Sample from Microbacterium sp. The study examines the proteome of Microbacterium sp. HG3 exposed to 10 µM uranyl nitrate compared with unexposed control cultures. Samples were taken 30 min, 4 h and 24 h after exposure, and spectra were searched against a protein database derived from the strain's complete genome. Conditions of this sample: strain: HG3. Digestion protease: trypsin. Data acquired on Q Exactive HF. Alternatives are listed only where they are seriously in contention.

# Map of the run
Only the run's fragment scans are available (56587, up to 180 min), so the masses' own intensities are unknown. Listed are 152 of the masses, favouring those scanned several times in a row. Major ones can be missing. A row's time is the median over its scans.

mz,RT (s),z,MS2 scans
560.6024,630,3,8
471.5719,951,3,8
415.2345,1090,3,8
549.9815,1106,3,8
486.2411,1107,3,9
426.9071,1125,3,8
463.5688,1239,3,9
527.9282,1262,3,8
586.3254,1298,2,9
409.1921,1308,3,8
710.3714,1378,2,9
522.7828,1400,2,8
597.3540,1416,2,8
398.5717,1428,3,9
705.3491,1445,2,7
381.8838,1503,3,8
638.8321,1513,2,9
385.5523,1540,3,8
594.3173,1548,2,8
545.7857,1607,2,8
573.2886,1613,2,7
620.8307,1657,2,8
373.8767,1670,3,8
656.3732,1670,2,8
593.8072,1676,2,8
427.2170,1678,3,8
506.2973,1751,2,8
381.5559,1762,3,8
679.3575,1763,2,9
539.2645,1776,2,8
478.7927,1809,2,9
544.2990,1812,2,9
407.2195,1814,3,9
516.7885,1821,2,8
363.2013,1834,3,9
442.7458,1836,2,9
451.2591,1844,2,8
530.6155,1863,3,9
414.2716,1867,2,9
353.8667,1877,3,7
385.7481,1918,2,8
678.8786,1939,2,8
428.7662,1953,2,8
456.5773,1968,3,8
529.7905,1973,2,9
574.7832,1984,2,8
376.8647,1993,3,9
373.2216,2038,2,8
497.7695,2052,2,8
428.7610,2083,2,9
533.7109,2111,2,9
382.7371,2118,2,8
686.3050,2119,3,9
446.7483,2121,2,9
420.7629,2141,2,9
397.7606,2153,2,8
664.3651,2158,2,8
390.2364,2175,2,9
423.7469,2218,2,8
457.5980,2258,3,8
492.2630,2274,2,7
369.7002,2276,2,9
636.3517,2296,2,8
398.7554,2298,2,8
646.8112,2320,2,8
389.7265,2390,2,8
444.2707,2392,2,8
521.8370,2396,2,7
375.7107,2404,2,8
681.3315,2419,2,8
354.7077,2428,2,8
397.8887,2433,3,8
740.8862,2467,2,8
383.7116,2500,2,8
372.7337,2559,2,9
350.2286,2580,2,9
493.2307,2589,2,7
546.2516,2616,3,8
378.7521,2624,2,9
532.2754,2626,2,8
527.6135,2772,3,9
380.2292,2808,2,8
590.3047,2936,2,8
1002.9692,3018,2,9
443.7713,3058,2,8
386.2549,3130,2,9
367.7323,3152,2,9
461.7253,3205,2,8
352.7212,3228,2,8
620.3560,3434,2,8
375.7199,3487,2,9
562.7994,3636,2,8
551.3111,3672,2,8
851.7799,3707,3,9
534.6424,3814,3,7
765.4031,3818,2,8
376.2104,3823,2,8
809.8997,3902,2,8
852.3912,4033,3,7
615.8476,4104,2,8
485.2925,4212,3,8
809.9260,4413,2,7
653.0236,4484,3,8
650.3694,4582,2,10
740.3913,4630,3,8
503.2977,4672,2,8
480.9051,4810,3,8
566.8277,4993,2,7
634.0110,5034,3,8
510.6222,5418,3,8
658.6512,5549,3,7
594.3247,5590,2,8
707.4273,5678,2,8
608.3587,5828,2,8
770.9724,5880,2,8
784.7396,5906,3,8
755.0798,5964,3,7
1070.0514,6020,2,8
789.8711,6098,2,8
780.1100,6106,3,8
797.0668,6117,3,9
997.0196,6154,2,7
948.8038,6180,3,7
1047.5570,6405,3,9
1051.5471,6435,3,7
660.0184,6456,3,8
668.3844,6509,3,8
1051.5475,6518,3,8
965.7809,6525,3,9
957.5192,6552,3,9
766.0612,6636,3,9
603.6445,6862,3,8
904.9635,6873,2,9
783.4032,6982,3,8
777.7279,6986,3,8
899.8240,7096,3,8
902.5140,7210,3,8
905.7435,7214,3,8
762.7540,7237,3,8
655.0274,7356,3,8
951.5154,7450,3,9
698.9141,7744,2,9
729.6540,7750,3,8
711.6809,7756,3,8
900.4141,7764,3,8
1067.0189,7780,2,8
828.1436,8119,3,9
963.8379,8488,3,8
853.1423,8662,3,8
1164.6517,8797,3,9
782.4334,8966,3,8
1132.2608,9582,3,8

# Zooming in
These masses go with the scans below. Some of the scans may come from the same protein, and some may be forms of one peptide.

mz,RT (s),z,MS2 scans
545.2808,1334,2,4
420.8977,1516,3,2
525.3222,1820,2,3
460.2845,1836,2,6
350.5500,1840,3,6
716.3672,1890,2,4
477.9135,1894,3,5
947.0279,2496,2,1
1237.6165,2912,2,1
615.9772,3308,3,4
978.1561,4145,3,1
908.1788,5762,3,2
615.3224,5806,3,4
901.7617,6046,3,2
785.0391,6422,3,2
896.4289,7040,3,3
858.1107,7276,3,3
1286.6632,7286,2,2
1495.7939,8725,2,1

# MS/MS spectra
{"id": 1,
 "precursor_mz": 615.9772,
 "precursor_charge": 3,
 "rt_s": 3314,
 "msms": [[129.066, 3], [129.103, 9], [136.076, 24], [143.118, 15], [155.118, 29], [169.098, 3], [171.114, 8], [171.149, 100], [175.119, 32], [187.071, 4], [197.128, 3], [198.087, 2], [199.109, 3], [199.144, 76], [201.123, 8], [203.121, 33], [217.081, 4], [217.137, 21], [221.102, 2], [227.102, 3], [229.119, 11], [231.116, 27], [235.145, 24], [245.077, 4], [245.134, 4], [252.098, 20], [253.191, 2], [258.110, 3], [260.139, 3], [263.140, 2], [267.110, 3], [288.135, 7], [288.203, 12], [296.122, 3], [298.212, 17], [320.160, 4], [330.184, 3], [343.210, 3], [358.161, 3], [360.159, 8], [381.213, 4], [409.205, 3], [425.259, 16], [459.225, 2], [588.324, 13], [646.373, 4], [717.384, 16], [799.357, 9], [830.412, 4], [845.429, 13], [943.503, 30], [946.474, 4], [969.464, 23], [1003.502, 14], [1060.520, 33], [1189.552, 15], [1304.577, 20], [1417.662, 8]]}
Peak annotations: 136.076 [imm. Y], 171.149 [a_2], 175.119 [y_1], 187.071 [internal-EG], 199.144 [b_2], 201.123 [internal-LD-CO], 203.121 [internal-VM-CO], 217.081 [internal-DE-CO], 217.137 [internal-ML-CO], 229.119 [internal-LD], 231.116 [internal-VM], 245.077 [internal-DE], 245.134 [internal-ML], 258.110 [internal-QE], 288.203 [y_2], 298.212 [b_3], 330.184 [internal-VVM], 358.161 [internal-LDE], 360.159 [internal-MLD], 425.259 [y_3], 459.225 [internal-VMLD], 588.324 [y_4], 845.429 [y_6], 946.474 [y_7], 1003.502 [y_8], 1060.520 [y_9], 1189.552 [y_10], 1304.577 [y_11], 1417.662 [y_12]
Top hit: VVVMLDEGGTQEYHLR (0.99)
Protein: DNA-directed RNA polymerase subunit beta (NMQ05_03935, A0ACD4B8C8, Microbacterium maritypicum)

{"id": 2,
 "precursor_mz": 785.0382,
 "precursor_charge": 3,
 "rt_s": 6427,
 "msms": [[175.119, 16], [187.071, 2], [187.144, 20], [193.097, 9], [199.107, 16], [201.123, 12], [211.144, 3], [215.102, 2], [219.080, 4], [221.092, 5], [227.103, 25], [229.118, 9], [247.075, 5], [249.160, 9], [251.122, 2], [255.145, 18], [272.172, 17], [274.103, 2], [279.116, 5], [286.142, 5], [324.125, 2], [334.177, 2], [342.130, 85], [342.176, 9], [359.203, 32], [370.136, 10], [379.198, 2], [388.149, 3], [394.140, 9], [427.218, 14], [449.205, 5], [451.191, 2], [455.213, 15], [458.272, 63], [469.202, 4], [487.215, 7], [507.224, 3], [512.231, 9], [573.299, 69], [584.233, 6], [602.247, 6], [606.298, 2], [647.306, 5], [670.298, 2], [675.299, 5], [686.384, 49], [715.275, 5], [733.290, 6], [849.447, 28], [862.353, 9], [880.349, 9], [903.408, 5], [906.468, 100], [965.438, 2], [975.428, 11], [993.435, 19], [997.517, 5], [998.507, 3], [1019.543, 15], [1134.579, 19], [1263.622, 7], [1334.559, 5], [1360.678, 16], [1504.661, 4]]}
Peak annotations: 175.119 [y_1], 187.071 [internal-GE], 193.097 [internal-GY-CO], 199.107 [internal-PE-CO], 201.123 [internal-EV-CO], 211.144 [internal-LP], 215.102 [internal-VD], 219.080 [internal-DM-CO], 221.092 [internal-GY], 227.103 [internal-PE], 229.118 [internal-EV], 247.075 [internal-DM], 251.122 [internal-MF-CO], 255.145 [y_2-NH3], 272.172 [y_2], 274.103 [internal-SGE], 279.116 [internal-MF], 286.142 [internal-GEV], 334.177 [internal-IGY], 342.130 [internal-PED], 342.176 [y_3-NH3], 359.203 [y_3], 370.136 [b_5-H2O], 388.149 [b_5], 394.140 [internal-DMF], 449.205 [internal-DIGY], 455.213 [internal-LPED], 458.272 [y_4], 469.202 [b_6-H2O], 487.215 [b_6], 507.224 [internal-DMFL], 512.231 [internal-PEDIG], 573.299 [y_5], 584.233 [b_7-H2O], 602.247 [b_7], 675.299 [internal-PEDIGY], 686.384 [y_6], 715.275 [b_8-H2O], 849.447 [y_7], 880.349 [b_9], 906.468 [y_8], 965.438 [a_10], 975.428 [b_10-H2O], 993.435 [b_10], 1019.543 [y_9], 1134.579 [y_10], 1263.622 [y_11], 1334.559 [b_13], 1360.678 [y_12], 1504.661 [b_15]
Top hit: GGSGEVDMFLPEDIGYIDVSPR (0.99)
Protein: DNA-directed RNA polymerase subunit beta (NMQ05_03935, A0ACD4B8C8, Microbacterium maritypicum)

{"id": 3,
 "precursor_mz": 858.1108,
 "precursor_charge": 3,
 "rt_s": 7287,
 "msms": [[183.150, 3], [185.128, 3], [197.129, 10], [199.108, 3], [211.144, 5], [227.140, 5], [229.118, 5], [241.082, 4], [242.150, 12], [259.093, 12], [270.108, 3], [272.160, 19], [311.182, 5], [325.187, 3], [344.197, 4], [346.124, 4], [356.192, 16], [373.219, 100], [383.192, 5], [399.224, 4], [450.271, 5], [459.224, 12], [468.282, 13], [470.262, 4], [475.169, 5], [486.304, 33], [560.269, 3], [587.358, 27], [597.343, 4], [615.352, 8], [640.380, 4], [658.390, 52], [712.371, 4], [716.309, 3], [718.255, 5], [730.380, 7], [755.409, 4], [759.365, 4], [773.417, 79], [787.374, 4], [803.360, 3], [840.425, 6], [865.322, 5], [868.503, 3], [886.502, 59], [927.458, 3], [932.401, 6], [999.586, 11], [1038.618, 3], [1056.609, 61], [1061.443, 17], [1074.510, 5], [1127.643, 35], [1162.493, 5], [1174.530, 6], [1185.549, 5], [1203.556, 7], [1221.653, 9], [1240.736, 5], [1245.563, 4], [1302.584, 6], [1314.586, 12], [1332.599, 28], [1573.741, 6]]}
Peak annotations: 183.150 [internal-IP-CO], 185.128 [internal-IA], 197.129 [internal-PV], 199.108 [internal-TP], 211.144 [internal-IP], 229.118 [internal-LD], 241.082 [internal-EE-H2O], 242.150 [internal-IAG], 259.093 [internal-EE], 272.160 [b_3], 344.197 [internal-PVF], 346.124 [internal-SEE], 356.192 [y_3-NH3], 373.219 [y_3], 399.224 [internal-GLLD], 450.271 [b_5-H2O], 459.224 [internal-PVFD], 468.282 [b_5], 475.169 [internal-SEEE], 486.304 [y_4], 587.358 [y_5], 597.343 [b_6-H2O], 615.352 [b_6], 640.380 [y_6-H2O], 658.390 [y_6], 712.371 [b_7-H2O], 730.380 [b_7], 755.409 [y_7-H2O], 773.417 [y_7], 840.425 [b_9-H2O], 886.502 [y_8], 927.458 [b_10-H2O], 999.586 [y_9], 1056.609 [y_10], 1074.510 [b_11], 1127.643 [y_11], 1185.549 [b_12-H2O], 1203.556 [b_12], 1240.736 [y_12], 1314.586 [b_13-H2O], 1332.599 [b_13], 1573.741 [b_16]
Top hit: VATPVFDGASEEEIAGLLDATIPTR (0.99)
Protein: DNA-directed RNA polymerase subunit beta (NMQ05_03935, A0ACD4B8C8, Microbacterium maritypicum)

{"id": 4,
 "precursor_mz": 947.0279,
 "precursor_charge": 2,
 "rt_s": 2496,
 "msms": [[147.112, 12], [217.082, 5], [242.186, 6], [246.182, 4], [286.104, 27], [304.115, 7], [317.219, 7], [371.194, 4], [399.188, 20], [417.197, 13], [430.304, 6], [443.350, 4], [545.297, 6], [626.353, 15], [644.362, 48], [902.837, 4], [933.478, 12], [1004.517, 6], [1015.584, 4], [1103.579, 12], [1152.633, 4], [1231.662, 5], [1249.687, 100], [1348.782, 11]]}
Peak annotations: 147.112 [y_1], 217.082 [b_2], 242.186 [internal-LK], 246.182 [y_2], 286.104 [b_3-H2O], 304.115 [b_3], 317.219 [y_3], 399.188 [b_4-H2O], 417.197 [b_4], 430.304 [y_4], 545.297 [b_5], 626.353 [b_6-H2O], 644.362 [b_6], 1015.584 [y_10], 1152.633 [y_11], 1231.662 [y_12-H2O], 1249.687 [y_12], 1348.782 [y_13]
Top hit: DTSLKVPHGEQGTIIAVK (0.99)
Protein: DNA-directed RNA polymerase subunit beta (NMQ05_03935, A0ACD4B8C8, Microbacterium maritypicum)

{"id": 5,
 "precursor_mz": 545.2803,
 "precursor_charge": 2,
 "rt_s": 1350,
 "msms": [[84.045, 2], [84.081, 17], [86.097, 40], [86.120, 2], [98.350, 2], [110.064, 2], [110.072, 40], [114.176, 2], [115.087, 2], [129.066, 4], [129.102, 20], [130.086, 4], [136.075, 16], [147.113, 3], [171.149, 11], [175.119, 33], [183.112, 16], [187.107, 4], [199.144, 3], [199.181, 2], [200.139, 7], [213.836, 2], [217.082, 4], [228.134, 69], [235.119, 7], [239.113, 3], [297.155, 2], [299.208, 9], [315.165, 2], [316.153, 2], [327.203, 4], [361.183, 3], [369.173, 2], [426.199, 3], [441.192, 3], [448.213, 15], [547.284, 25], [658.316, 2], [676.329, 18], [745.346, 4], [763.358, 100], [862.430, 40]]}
Peak annotations: 84.045 [imm. E-H2O], 129.066 [b_2], 171.149 [internal-VV-CO], 175.119 [y_1], 187.107 [internal-VS], 199.144 [internal-VV], 200.139 [a_3], 217.082 [internal-SE], 228.134 [b_3], 299.208 [a_4], 316.153 [internal-VSE], 327.203 [b_4], 361.183 [y_3], 448.213 [y_4], 547.284 [y_5], 658.316 [y_6-H2O], 676.329 [y_6], 745.346 [y_7-H2O], 763.358 [y_7], 862.430 [y_8]
Top hit: AGVVSEVSADR (0.99)
Protein: DNA-directed RNA polymerase subunit beta (NMQ05_03935, A0ACD4B8C8, Microbacterium maritypicum)

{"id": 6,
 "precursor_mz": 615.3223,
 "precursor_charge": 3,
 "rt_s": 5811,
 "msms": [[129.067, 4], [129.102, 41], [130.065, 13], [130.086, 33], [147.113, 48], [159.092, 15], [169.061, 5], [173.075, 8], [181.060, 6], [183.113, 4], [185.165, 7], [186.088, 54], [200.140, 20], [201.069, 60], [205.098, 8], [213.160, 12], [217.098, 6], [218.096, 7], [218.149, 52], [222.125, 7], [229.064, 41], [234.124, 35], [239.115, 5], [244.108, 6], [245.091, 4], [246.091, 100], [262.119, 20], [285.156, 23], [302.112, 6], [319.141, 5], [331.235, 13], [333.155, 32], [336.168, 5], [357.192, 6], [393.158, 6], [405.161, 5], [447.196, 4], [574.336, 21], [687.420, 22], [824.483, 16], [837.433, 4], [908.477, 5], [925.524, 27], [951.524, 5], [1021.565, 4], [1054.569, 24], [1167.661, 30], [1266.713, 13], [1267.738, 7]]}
Peak annotations: 129.102 [y_1-H2O], 130.086 [y_1-NH3], 147.113 [y_1], 159.092 [imm. W], 185.165 [internal-VL-CO], 186.088 [internal-GQ], 200.140 [y_2-H2O], 205.098 [internal-FG], 213.160 [internal-VL], 218.096 [a_2], 218.149 [y_2], 229.064 [b_2-NH3], 234.124 [internal-NF-CO], 239.115 [internal-TH], 244.108 [internal-GW], 246.091 [b_2], 262.119 [internal-NF], 285.156 [internal-GQV], 319.141 [internal-NFG], 331.235 [y_3], 333.155 [internal-FGQ], 357.192 [internal-LGW], 393.158 [b_3], 447.196 [internal-NFGQ], 574.336 [y_5], 687.420 [y_6], 824.483 [y_7], 925.524 [y_8], 1054.569 [y_9], 1167.661 [y_10], 1266.713 [y_11]
Top hit: MNFGQVLETHLGWIAK (0.99)
Protein: DNA-directed RNA polymerase subunit beta (NMQ05_03935, A0ACD4B8C8, Microbacterium maritypicum)

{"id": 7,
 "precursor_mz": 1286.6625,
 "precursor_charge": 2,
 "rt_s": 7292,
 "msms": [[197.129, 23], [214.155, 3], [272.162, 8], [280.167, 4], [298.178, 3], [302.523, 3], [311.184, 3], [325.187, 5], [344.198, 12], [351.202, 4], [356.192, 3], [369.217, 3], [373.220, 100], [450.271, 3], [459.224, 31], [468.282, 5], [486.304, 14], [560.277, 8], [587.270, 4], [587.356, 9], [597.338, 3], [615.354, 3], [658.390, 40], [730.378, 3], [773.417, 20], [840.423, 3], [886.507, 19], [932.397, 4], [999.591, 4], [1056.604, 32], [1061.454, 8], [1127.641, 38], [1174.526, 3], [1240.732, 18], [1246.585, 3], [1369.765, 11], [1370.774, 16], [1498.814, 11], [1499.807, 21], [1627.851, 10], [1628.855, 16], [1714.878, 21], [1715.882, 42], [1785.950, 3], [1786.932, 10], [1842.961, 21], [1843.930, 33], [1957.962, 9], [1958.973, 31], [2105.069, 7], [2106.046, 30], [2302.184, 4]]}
Same neutral mass as scan 3, in a different charge state and at about the same time. The peaks in common include that scan's y_5, y_6, y_7, y_8, y_9, y_10, y_11 and y_12.
Peak annotations: 197.129 [internal-PV], 272.162 [b_3], 280.167 [internal-TPV-H2O], 298.178 [internal-TPV], 344.198 [internal-PVF], 351.202 [b_4-H2O], 356.192 [y_3-NH3], 369.217 [b_4], 373.220 [y_3], 450.271 [b_5-H2O], 459.224 [internal-PVFD], 468.282 [b_5], 486.304 [y_4], 587.356 [y_5], 597.338 [b_6-H2O], 615.354 [b_6], 658.390 [y_6], 730.378 [b_7], 773.417 [y_7], 840.423 [b_9-H2O], 886.507 [y_8], 999.591 [y_9], 1056.604 [y_10], 1127.641 [y_11], 1240.732 [y_12], 1369.765 [y_13], 1370.774 [y_13 iso1], 1498.814 [y_14], 1499.807 [y_14 iso1], 1627.851 [y_15], 1628.855 [y_15 iso1], 1714.878 [y_16], 1715.882 [y_16 iso1], 1785.950 [y_17], 1842.961 [y_18], 1957.962 [y_19], 2105.069 [y_20]
Top hit: VATPVFDGASEEEIAGLLDATIPTR (0.99)
Protein: DNA-directed RNA polymerase subunit beta (NMQ05_03935, A0ACD4B8C8, Microbacterium maritypicum)

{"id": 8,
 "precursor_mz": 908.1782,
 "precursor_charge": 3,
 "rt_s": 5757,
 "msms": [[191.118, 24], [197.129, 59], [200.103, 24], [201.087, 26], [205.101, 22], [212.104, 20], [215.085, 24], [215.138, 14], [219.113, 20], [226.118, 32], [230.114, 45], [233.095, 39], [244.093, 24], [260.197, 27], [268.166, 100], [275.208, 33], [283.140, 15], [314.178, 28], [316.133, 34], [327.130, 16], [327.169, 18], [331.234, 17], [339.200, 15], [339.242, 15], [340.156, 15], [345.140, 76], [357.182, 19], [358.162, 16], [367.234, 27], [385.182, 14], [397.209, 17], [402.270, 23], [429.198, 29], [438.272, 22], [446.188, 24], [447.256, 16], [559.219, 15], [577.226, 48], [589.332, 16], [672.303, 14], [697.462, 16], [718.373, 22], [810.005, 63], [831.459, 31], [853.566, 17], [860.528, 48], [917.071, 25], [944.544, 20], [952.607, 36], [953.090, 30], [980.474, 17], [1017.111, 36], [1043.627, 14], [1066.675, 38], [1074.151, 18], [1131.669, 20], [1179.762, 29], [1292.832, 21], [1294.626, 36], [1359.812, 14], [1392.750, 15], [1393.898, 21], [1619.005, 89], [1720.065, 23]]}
Peak annotations: 197.129 [internal-PV], 201.087 [internal-EA], 205.101 [a_2], 212.104 [internal-TQ-H2O], 215.085 [b_2-H2O], 215.138 [internal-IT], 226.118 [internal-PQ], 230.114 [internal-TQ], 233.095 [b_2], 244.093 [internal-QD], 260.197 [y_2], 316.133 [b_3-H2O], 327.130 [internal-TQD-H2O], 327.169 [internal-TPQ], 331.234 [y_3], 345.140 [internal-TQD], 358.162 [internal-DIE], 367.234 [internal-PVVA], 402.270 [y_4], 429.198 [internal-DIEA], 438.272 [internal-PVVAA], 446.188 [internal-TTQD], 559.219 [b_5-H2O], 577.226 [b_5], 672.303 [b_6-H2O], 697.462 [y_7], 810.005 [y_15^2+], 853.566 [y_8], 860.528 [y_16^2+], 917.071 [y_17^2+], 1017.111 [y_19^2+], 1066.675 [y_10], 1179.762 [y_11], 1292.832 [y_12], 1393.898 [y_13], 1619.005 [y_15], 1720.065 [y_16]
Top hit: MTTQDIEAITPQTLINVRPVVAAIK (0.99)
Protein: DNA-directed RNA polymerase subunit beta (NMQ05_03935, A0ACD4B8C8, Microbacterium maritypicum)

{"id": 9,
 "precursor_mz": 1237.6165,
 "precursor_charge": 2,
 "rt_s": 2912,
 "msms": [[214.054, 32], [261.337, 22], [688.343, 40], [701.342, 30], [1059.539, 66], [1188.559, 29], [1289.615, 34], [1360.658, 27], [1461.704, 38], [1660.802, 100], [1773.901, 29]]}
Peak annotations: 688.343 [y_6], 701.342 [b_7], 1059.539 [y_9], 1188.559 [y_10], 1289.615 [y_11], 1360.658 [y_12], 1461.704 [y_13], 1660.802 [y_15], 1773.901 [y_16]
Top hit: VVSGQTEIAQTATEGWKAENAQR (0.90)

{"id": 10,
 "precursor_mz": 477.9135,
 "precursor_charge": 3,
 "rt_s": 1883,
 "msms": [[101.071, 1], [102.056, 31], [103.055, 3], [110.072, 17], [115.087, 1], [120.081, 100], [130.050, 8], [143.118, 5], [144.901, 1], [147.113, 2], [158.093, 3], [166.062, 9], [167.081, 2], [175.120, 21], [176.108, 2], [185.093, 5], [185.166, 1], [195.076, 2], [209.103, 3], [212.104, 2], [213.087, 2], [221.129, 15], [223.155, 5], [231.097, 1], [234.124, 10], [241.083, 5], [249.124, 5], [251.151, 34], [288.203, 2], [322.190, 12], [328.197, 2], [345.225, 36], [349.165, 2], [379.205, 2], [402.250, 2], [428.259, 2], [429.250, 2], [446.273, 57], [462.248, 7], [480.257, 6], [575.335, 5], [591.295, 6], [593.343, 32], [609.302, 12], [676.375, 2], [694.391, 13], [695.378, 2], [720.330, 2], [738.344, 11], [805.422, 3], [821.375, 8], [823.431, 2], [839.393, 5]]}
Peak annotations: 102.056 [imm. E], 110.072 [imm. H], 120.081 [imm. F], 158.093 [y_1-NH3], 175.120 [y_1], 209.103 [internal-HA], 213.087 [internal-TE-H2O], 221.129 [internal-TF-CO], 223.155 [a_2], 231.097 [internal-TE], 249.124 [internal-TF], 251.151 [b_2], 288.203 [y_2], 322.190 [b_3], 328.197 [y_3-NH3], 345.225 [y_3], 379.205 [b_4], 428.259 [y_4-H2O], 429.250 [y_4-NH3], 446.273 [y_4], 462.248 [b_5-H2O], 480.257 [b_5], 575.335 [y_5-H2O], 591.295 [y_11^2+], 593.343 [y_5], 609.302 [b_6], 676.375 [y_6-H2O], 694.391 [y_6], 720.330 [b_7-H2O], 738.344 [b_7], 805.422 [y_7-H2O], 821.375 [b_8-H2O], 823.431 [y_7], 839.393 [b_8]
Top hit: LHAGTEETFTGIR (0.99)
Protein: DNA-directed RNA polymerase subunit beta (NMQ05_03935, A0ACD4B8C8, Microbacterium maritypicum)

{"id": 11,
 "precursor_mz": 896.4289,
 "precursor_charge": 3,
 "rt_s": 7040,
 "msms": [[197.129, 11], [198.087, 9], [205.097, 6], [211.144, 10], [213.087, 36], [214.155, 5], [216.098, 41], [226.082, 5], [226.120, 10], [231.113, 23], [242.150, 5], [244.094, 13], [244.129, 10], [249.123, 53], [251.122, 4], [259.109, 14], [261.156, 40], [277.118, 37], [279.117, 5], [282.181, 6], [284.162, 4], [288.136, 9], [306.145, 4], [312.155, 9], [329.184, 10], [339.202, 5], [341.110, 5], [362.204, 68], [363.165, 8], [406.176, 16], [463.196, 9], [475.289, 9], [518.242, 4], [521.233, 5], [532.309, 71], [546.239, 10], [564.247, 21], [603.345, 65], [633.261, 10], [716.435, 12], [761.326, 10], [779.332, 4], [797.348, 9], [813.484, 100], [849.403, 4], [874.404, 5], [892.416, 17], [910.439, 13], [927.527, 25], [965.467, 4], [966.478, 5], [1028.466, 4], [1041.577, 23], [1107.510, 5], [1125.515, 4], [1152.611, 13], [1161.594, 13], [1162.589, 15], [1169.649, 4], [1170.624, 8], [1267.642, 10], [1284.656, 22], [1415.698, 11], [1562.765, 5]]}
Peak annotations: 198.087 [internal-SQ-H2O], 205.097 [internal-FG], 211.144 [internal-PL], 214.155 [internal-QL-CO], 216.098 [internal-SQ], 242.150 [internal-QL], 244.094 [internal-DQ], 244.129 [y_2-NH3], 249.123 [a_2], 251.122 [internal-FM-CO], 259.109 [b_2-H2O], 261.156 [y_2], 277.118 [b_2], 279.117 [internal-FM], 282.181 [internal-PLA], 288.136 [internal-FGT-H2O], 306.145 [internal-FGT], 329.184 [internal-SQL], 339.202 [internal-PLAG], 362.204 [y_3], 363.165 [internal-SQF], 406.176 [b_3-H2O], 463.196 [b_4-H2O], 475.289 [y_4], 532.309 [y_5], 564.247 [b_5-H2O], 603.345 [y_6], 716.435 [y_7], 779.332 [b_7-H2O], 797.348 [b_7], 813.484 [y_8], 892.416 [b_8-H2O], 910.439 [b_8], 927.527 [y_9], 1041.577 [y_10], 1107.510 [b_10-H2O], 1125.515 [b_10], 1152.611 [y_11-NH3], 1267.642 [y_12-NH3], 1284.656 [y_12], 1415.698 [y_13], 1562.765 [y_14]
Top hit: EFFGTSQLSQFMDQNNPLAGLTNK (0.99)
Protein: DNA-directed RNA polymerase subunit beta (NMQ05_03935, A0ACD4B8C8, Microbacterium maritypicum)

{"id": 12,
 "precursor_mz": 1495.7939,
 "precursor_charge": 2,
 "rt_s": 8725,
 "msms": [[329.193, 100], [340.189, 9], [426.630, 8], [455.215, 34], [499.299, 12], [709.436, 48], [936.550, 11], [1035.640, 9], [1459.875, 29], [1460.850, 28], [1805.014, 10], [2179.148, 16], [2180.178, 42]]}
Peak annotations: 329.193 [y_3], 340.189 [internal-PIE], 455.215 [internal-PIED], 499.299 [y_5], 709.436 [y_7], 936.550 [y_9], 1035.640 [y_10], 1459.875 [y_14], 2179.148 [y_21]
Top hit: ILPIEDMPFMADGTPVDIVLNPLGIPGR (0.90)
Protein: DNA-directed RNA polymerase subunit beta (NMQ05_03935, A0ACD4B8C8, Microbacterium maritypicum)

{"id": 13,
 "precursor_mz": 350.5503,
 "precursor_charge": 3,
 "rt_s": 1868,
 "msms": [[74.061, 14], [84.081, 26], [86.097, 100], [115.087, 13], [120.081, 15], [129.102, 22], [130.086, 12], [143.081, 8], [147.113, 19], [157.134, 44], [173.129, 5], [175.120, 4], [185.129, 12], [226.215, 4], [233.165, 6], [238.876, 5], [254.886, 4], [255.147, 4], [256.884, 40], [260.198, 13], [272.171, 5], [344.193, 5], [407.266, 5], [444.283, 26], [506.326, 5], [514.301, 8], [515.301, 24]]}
Peak annotations: 74.061 [y_1^2+], 84.081 [imm. K-NH3], 86.097 [imm. L/I], 120.081 [b_2-H2O^2+], 129.102 [y_1-H2O], 130.086 [y_1-NH3], 147.113 [y_1], 260.198 [y_2], 344.193 [b_3], 407.266 [y_3], 506.326 [y_4]
Top hit: KQSVTVFLK (0.99)
Protein: DNA-directed RNA polymerase subunit beta (NMQ05_03935, A0ACD4B8C8, Microbacterium maritypicum)

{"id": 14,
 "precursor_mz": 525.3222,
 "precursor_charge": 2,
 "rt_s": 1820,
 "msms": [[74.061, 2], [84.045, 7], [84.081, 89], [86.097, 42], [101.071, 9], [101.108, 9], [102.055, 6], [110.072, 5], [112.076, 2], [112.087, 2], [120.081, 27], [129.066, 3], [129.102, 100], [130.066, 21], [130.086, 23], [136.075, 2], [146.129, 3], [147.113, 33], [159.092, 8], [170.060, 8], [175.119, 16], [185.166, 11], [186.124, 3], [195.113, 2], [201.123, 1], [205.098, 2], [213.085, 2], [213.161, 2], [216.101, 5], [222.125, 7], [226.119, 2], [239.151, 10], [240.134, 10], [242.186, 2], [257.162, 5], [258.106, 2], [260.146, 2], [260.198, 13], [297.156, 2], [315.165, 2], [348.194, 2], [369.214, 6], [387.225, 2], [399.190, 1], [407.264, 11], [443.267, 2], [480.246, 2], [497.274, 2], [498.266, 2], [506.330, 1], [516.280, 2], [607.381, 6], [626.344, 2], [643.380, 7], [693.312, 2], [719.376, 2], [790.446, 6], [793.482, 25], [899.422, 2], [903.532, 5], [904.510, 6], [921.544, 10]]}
The same neutral mass as scan 13, in a different charge state. The peaks in common include scan 13's y_1, y_2, y_3 and y_4.
Peak annotations: 74.061 [imm. T], 84.045 [imm. Q-NH3], 84.081 [imm. K-NH3], 86.097 [imm. L/I], 101.071 [imm. Q], 101.108 [a_1], 120.081 [imm. F], 129.102 [y_1-H2O], 130.086 [y_1-NH3], 147.113 [y_1], 201.123 [internal-VT], 216.101 [internal-QS], 239.151 [b_2-H2O], 240.134 [b_2-NH3], 242.186 [y_2-H2O], 257.162 [b_2], 260.198 [y_2], 297.156 [internal-QSV-H2O], 315.165 [internal-QSV], 348.194 [internal-TVF], 387.225 [internal-SVTV], 407.264 [y_3], 443.267 [b_4], 506.330 [y_4], 607.381 [y_5], 626.344 [b_6-NH3], 643.380 [b_6], 790.446 [b_7], 793.482 [y_7], 903.532 [b_8], 904.510 [y_8-NH3], 921.544 [y_8]
Top hit: KQSVTVFLK (0.99)
Protein: DNA-directed RNA polymerase subunit beta (NMQ05_03935, A0ACD4B8C8, Microbacterium maritypicum)

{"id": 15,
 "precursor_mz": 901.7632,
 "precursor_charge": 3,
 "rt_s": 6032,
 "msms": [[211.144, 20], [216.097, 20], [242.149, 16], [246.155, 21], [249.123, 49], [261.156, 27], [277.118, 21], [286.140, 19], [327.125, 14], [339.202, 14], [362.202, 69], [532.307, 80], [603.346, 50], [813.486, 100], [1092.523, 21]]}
Compared with scan 11, the neutral mass is about 16.00 Da heavier. Shared peaks include that scan's b_2, y_2, y_3, y_5, y_6 and y_8.
Peak annotations: 211.144 [internal-PL], 216.097 [internal-SQ], 242.149 [internal-QL], 249.123 [a_2], 261.156 [y_2], 277.118 [b_2], 339.202 [internal-PLAG], 362.202 [y_3], 532.307 [y_5], 603.346 [y_6], 813.486 [y_8]
Top hit: EFFGTSQLSQFM(ox)DQNNPLAGLTNK (0.90)
Protein: DNA-directed RNA polymerase subunit beta (NMQ05_03935, A0ACD4B8C8, Microbacterium maritypicum)

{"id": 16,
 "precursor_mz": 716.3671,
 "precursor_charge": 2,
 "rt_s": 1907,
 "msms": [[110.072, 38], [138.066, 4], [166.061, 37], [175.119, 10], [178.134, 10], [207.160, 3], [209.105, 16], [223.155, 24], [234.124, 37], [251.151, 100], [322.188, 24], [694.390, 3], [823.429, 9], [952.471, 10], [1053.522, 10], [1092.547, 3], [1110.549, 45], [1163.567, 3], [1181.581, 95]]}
Same neutral mass as scan 10, in a different charge state and at about the same time. Shared peaks include that scan's b_2, b_3, y_1, y_6 and y_7.
Peak annotations: 110.072 [imm. H], 175.119 [y_1], 209.105 [internal-HA], 223.155 [a_2], 251.151 [b_2], 322.188 [b_3], 694.390 [y_6], 823.429 [y_7], 952.471 [y_8], 1053.522 [y_9], 1110.549 [y_10], 1163.567 [y_11-H2O], 1181.581 [y_11]
Top hit: LHAGTEETFTGIR (0.99)
Protein: DNA-directed RNA polymerase subunit beta (NMQ05_03935, A0ACD4B8C8, Microbacterium maritypicum)

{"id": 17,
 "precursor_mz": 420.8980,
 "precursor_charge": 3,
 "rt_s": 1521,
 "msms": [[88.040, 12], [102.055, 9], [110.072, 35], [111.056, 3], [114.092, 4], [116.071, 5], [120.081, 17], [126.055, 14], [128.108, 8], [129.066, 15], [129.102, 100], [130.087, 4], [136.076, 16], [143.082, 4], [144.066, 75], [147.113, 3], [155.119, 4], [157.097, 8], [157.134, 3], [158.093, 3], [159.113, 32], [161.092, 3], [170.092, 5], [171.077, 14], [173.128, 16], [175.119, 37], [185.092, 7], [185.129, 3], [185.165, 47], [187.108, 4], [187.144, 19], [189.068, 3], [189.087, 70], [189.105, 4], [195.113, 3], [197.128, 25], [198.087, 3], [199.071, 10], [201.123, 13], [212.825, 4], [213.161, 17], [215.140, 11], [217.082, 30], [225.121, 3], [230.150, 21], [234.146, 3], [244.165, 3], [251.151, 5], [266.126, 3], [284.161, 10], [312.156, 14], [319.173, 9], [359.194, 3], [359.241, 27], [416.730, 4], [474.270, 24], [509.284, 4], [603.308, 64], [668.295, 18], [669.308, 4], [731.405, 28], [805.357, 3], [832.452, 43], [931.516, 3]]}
Peak annotations: 88.040 [a_1], 102.055 [imm. E], 158.093 [y_1-NH3], 175.119 [y_1], 189.087 [a_2], 199.071 [b_2-H2O], 217.082 [b_2], 312.156 [b_3-H2O], 359.194 [internal-TKE], 359.241 [y_3], 416.730 [y_7^2+], 474.270 [y_4], 603.308 [y_5], 731.405 [y_6], 832.452 [y_7], 931.516 [y_8]
Top hit: DTIVTKEDALR (0.99)
Protein: DNA-directed RNA polymerase subunit beta (NMQ05_03935, A0ACD4B8C8, Microbacterium maritypicum)

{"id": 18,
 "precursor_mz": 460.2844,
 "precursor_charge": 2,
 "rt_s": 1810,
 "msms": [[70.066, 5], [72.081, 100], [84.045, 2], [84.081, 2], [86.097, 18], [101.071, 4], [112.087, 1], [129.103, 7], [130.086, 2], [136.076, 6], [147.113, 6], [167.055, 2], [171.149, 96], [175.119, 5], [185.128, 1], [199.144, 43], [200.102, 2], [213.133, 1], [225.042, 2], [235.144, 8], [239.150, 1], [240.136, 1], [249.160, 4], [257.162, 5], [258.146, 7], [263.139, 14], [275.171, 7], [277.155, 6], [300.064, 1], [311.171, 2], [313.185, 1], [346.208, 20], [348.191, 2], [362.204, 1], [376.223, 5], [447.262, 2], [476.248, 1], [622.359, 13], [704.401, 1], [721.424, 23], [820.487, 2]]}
Peak annotations: 72.081 [imm. V], 84.045 [imm. Q-NH3], 84.081 [imm. K-NH3], 86.097 [imm. L/I], 101.071 [imm. Q], 129.103 [y_1-H2O], 130.086 [y_1-NH3], 136.076 [imm. Y], 147.113 [y_1], 171.149 [a_2], 185.128 [internal-IA], 199.144 [b_2], 200.102 [internal-AQ], 235.144 [internal-VY-CO], 249.160 [internal-YI-CO], 257.162 [y_2-H2O], 258.146 [y_2-NH3], 263.139 [internal-VY], 275.171 [y_2], 277.155 [internal-YI], 313.185 [internal-IAQ], 346.208 [y_3], 348.191 [internal-YIA], 362.204 [internal-VVY], 376.223 [internal-VYI], 447.262 [internal-VYIA], 476.248 [internal-YIAQ], 622.359 [y_5], 704.401 [y_6-NH3], 721.424 [y_6], 820.487 [y_7]
Top hit: VVVYIAQK (0.99)
Protein: DNA-directed RNA polymerase subunit beta (NMQ05_03935, A0ACD4B8C8, Microbacterium maritypicum)

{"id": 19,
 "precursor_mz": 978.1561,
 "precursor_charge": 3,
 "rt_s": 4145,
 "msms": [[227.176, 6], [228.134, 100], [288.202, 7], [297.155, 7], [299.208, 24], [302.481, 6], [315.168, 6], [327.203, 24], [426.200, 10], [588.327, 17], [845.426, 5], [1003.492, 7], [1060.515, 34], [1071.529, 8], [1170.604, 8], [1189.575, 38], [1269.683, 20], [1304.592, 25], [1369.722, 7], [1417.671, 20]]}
Against scan 1, the neutral mass is about 1086.54 Da heavier. The peaks in common include that scan's y_2, y_4, y_6, y_8, y_9, y_10, y_11 and y_12.
Peak annotations: 228.134 [b_3], 288.202 [y_2], 299.208 [a_4], 327.203 [b_4], 588.327 [y_4], 845.426 [y_6], 1003.492 [y_8], 1060.515 [y_9], 1071.529 [b_11], 1170.604 [b_12], 1189.575 [y_10], 1269.683 [b_13], 1304.592 [y_11], 1417.671 [y_12]
Top hit: AGVVSEVSADRVVVM(ox)LDEGGTQEYHLR (0.99)
Protein: DNA-directed RNA polymerase subunit beta (NMQ05_03935, A0ACD4B8C8, Microbacterium maritypicum)

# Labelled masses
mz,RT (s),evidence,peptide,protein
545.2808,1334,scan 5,AGVVSEVSADR,DNA-directed RNA polymerase subunit beta (A0ACD4B8C8)
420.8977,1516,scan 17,DTIVTKEDALR,DNA-directed RNA polymerase subunit beta (A0ACD4B8C8)
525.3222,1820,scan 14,KQSVTVFLK,DNA-directed RNA polymerase subunit beta (A0ACD4B8C8)
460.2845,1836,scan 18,VVVYIAQK,DNA-directed RNA polymerase subunit beta (A0ACD4B8C8)
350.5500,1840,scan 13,KQSVTVFLK,DNA-directed RNA polymerase subunit beta (A0ACD4B8C8)
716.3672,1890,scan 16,LHAGTEETFTGIR,DNA-directed RNA polymerase subunit beta (A0ACD4B8C8)
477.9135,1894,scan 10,LHAGTEETFTGIR,DNA-directed RNA polymerase subunit beta (A0ACD4B8C8)
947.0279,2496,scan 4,DTSLKVPHGEQGTIIAVK,DNA-directed RNA polymerase subunit beta (A0ACD4B8C8)
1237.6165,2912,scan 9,VVSGQTEIAQTATEGWKAENAQR,-
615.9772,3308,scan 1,VVVMLDEGGTQEYHLR,DNA-directed RNA polymerase subunit beta (A0ACD4B8C8)
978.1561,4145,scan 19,AGVVSEVSADRVVVM(ox)LDEGGTQEYHLR,DNA-directed RNA polymerase subunit beta (A0ACD4B8C8)
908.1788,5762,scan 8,MTTQDIEAITPQTLINVRPVVAAIK,DNA-directed RNA polymerase subunit beta (A0ACD4B8C8)
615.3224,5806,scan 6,MNFGQVLETHLGWIAK,DNA-directed RNA polymerase subunit beta (A0ACD4B8C8)
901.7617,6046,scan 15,EFFGTSQLSQFM(ox)DQNNPLAGLTNK,DNA-directed RNA polymerase subunit beta (A0ACD4B8C8)
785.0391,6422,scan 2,GGSGEVDMFLPEDIGYIDVSPR,DNA-directed RNA polymerase subunit beta (A0ACD4B8C8)
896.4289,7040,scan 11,EFFGTSQLSQFMDQNNPLAGLTNK,DNA-directed RNA polymerase subunit beta (A0ACD4B8C8)
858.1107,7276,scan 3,VATPVFDGASEEEIAGLLDATIPTR,DNA-directed RNA polymerase subunit beta (A0ACD4B8C8)
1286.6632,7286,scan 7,VATPVFDGASEEEIAGLLDATIPTR,DNA-directed RNA polymerase subunit beta (A0ACD4B8C8)
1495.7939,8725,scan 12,ILPIEDMPFMADGTPVDIVLNPLGIPGR,DNA-directed RNA polymerase subunit beta (A0ACD4B8C8)

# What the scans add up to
- Scans 1, 2, 3, 4, 5, 6, 7, 8, 10, 11, 12, 13, 14, 15, 16, 17, 18 and 19: 14 peptides of DNA-directed RNA polymerase subunit beta (NMQ05_03935, A0ACD4B8C8, Microbacterium maritypicum). These scans cover residues 219-227, 253-263, 334-346, 394-442, 555-576, 639-665, 826-843, 862-869, 891-934 and 962-986 of its 1167 residues.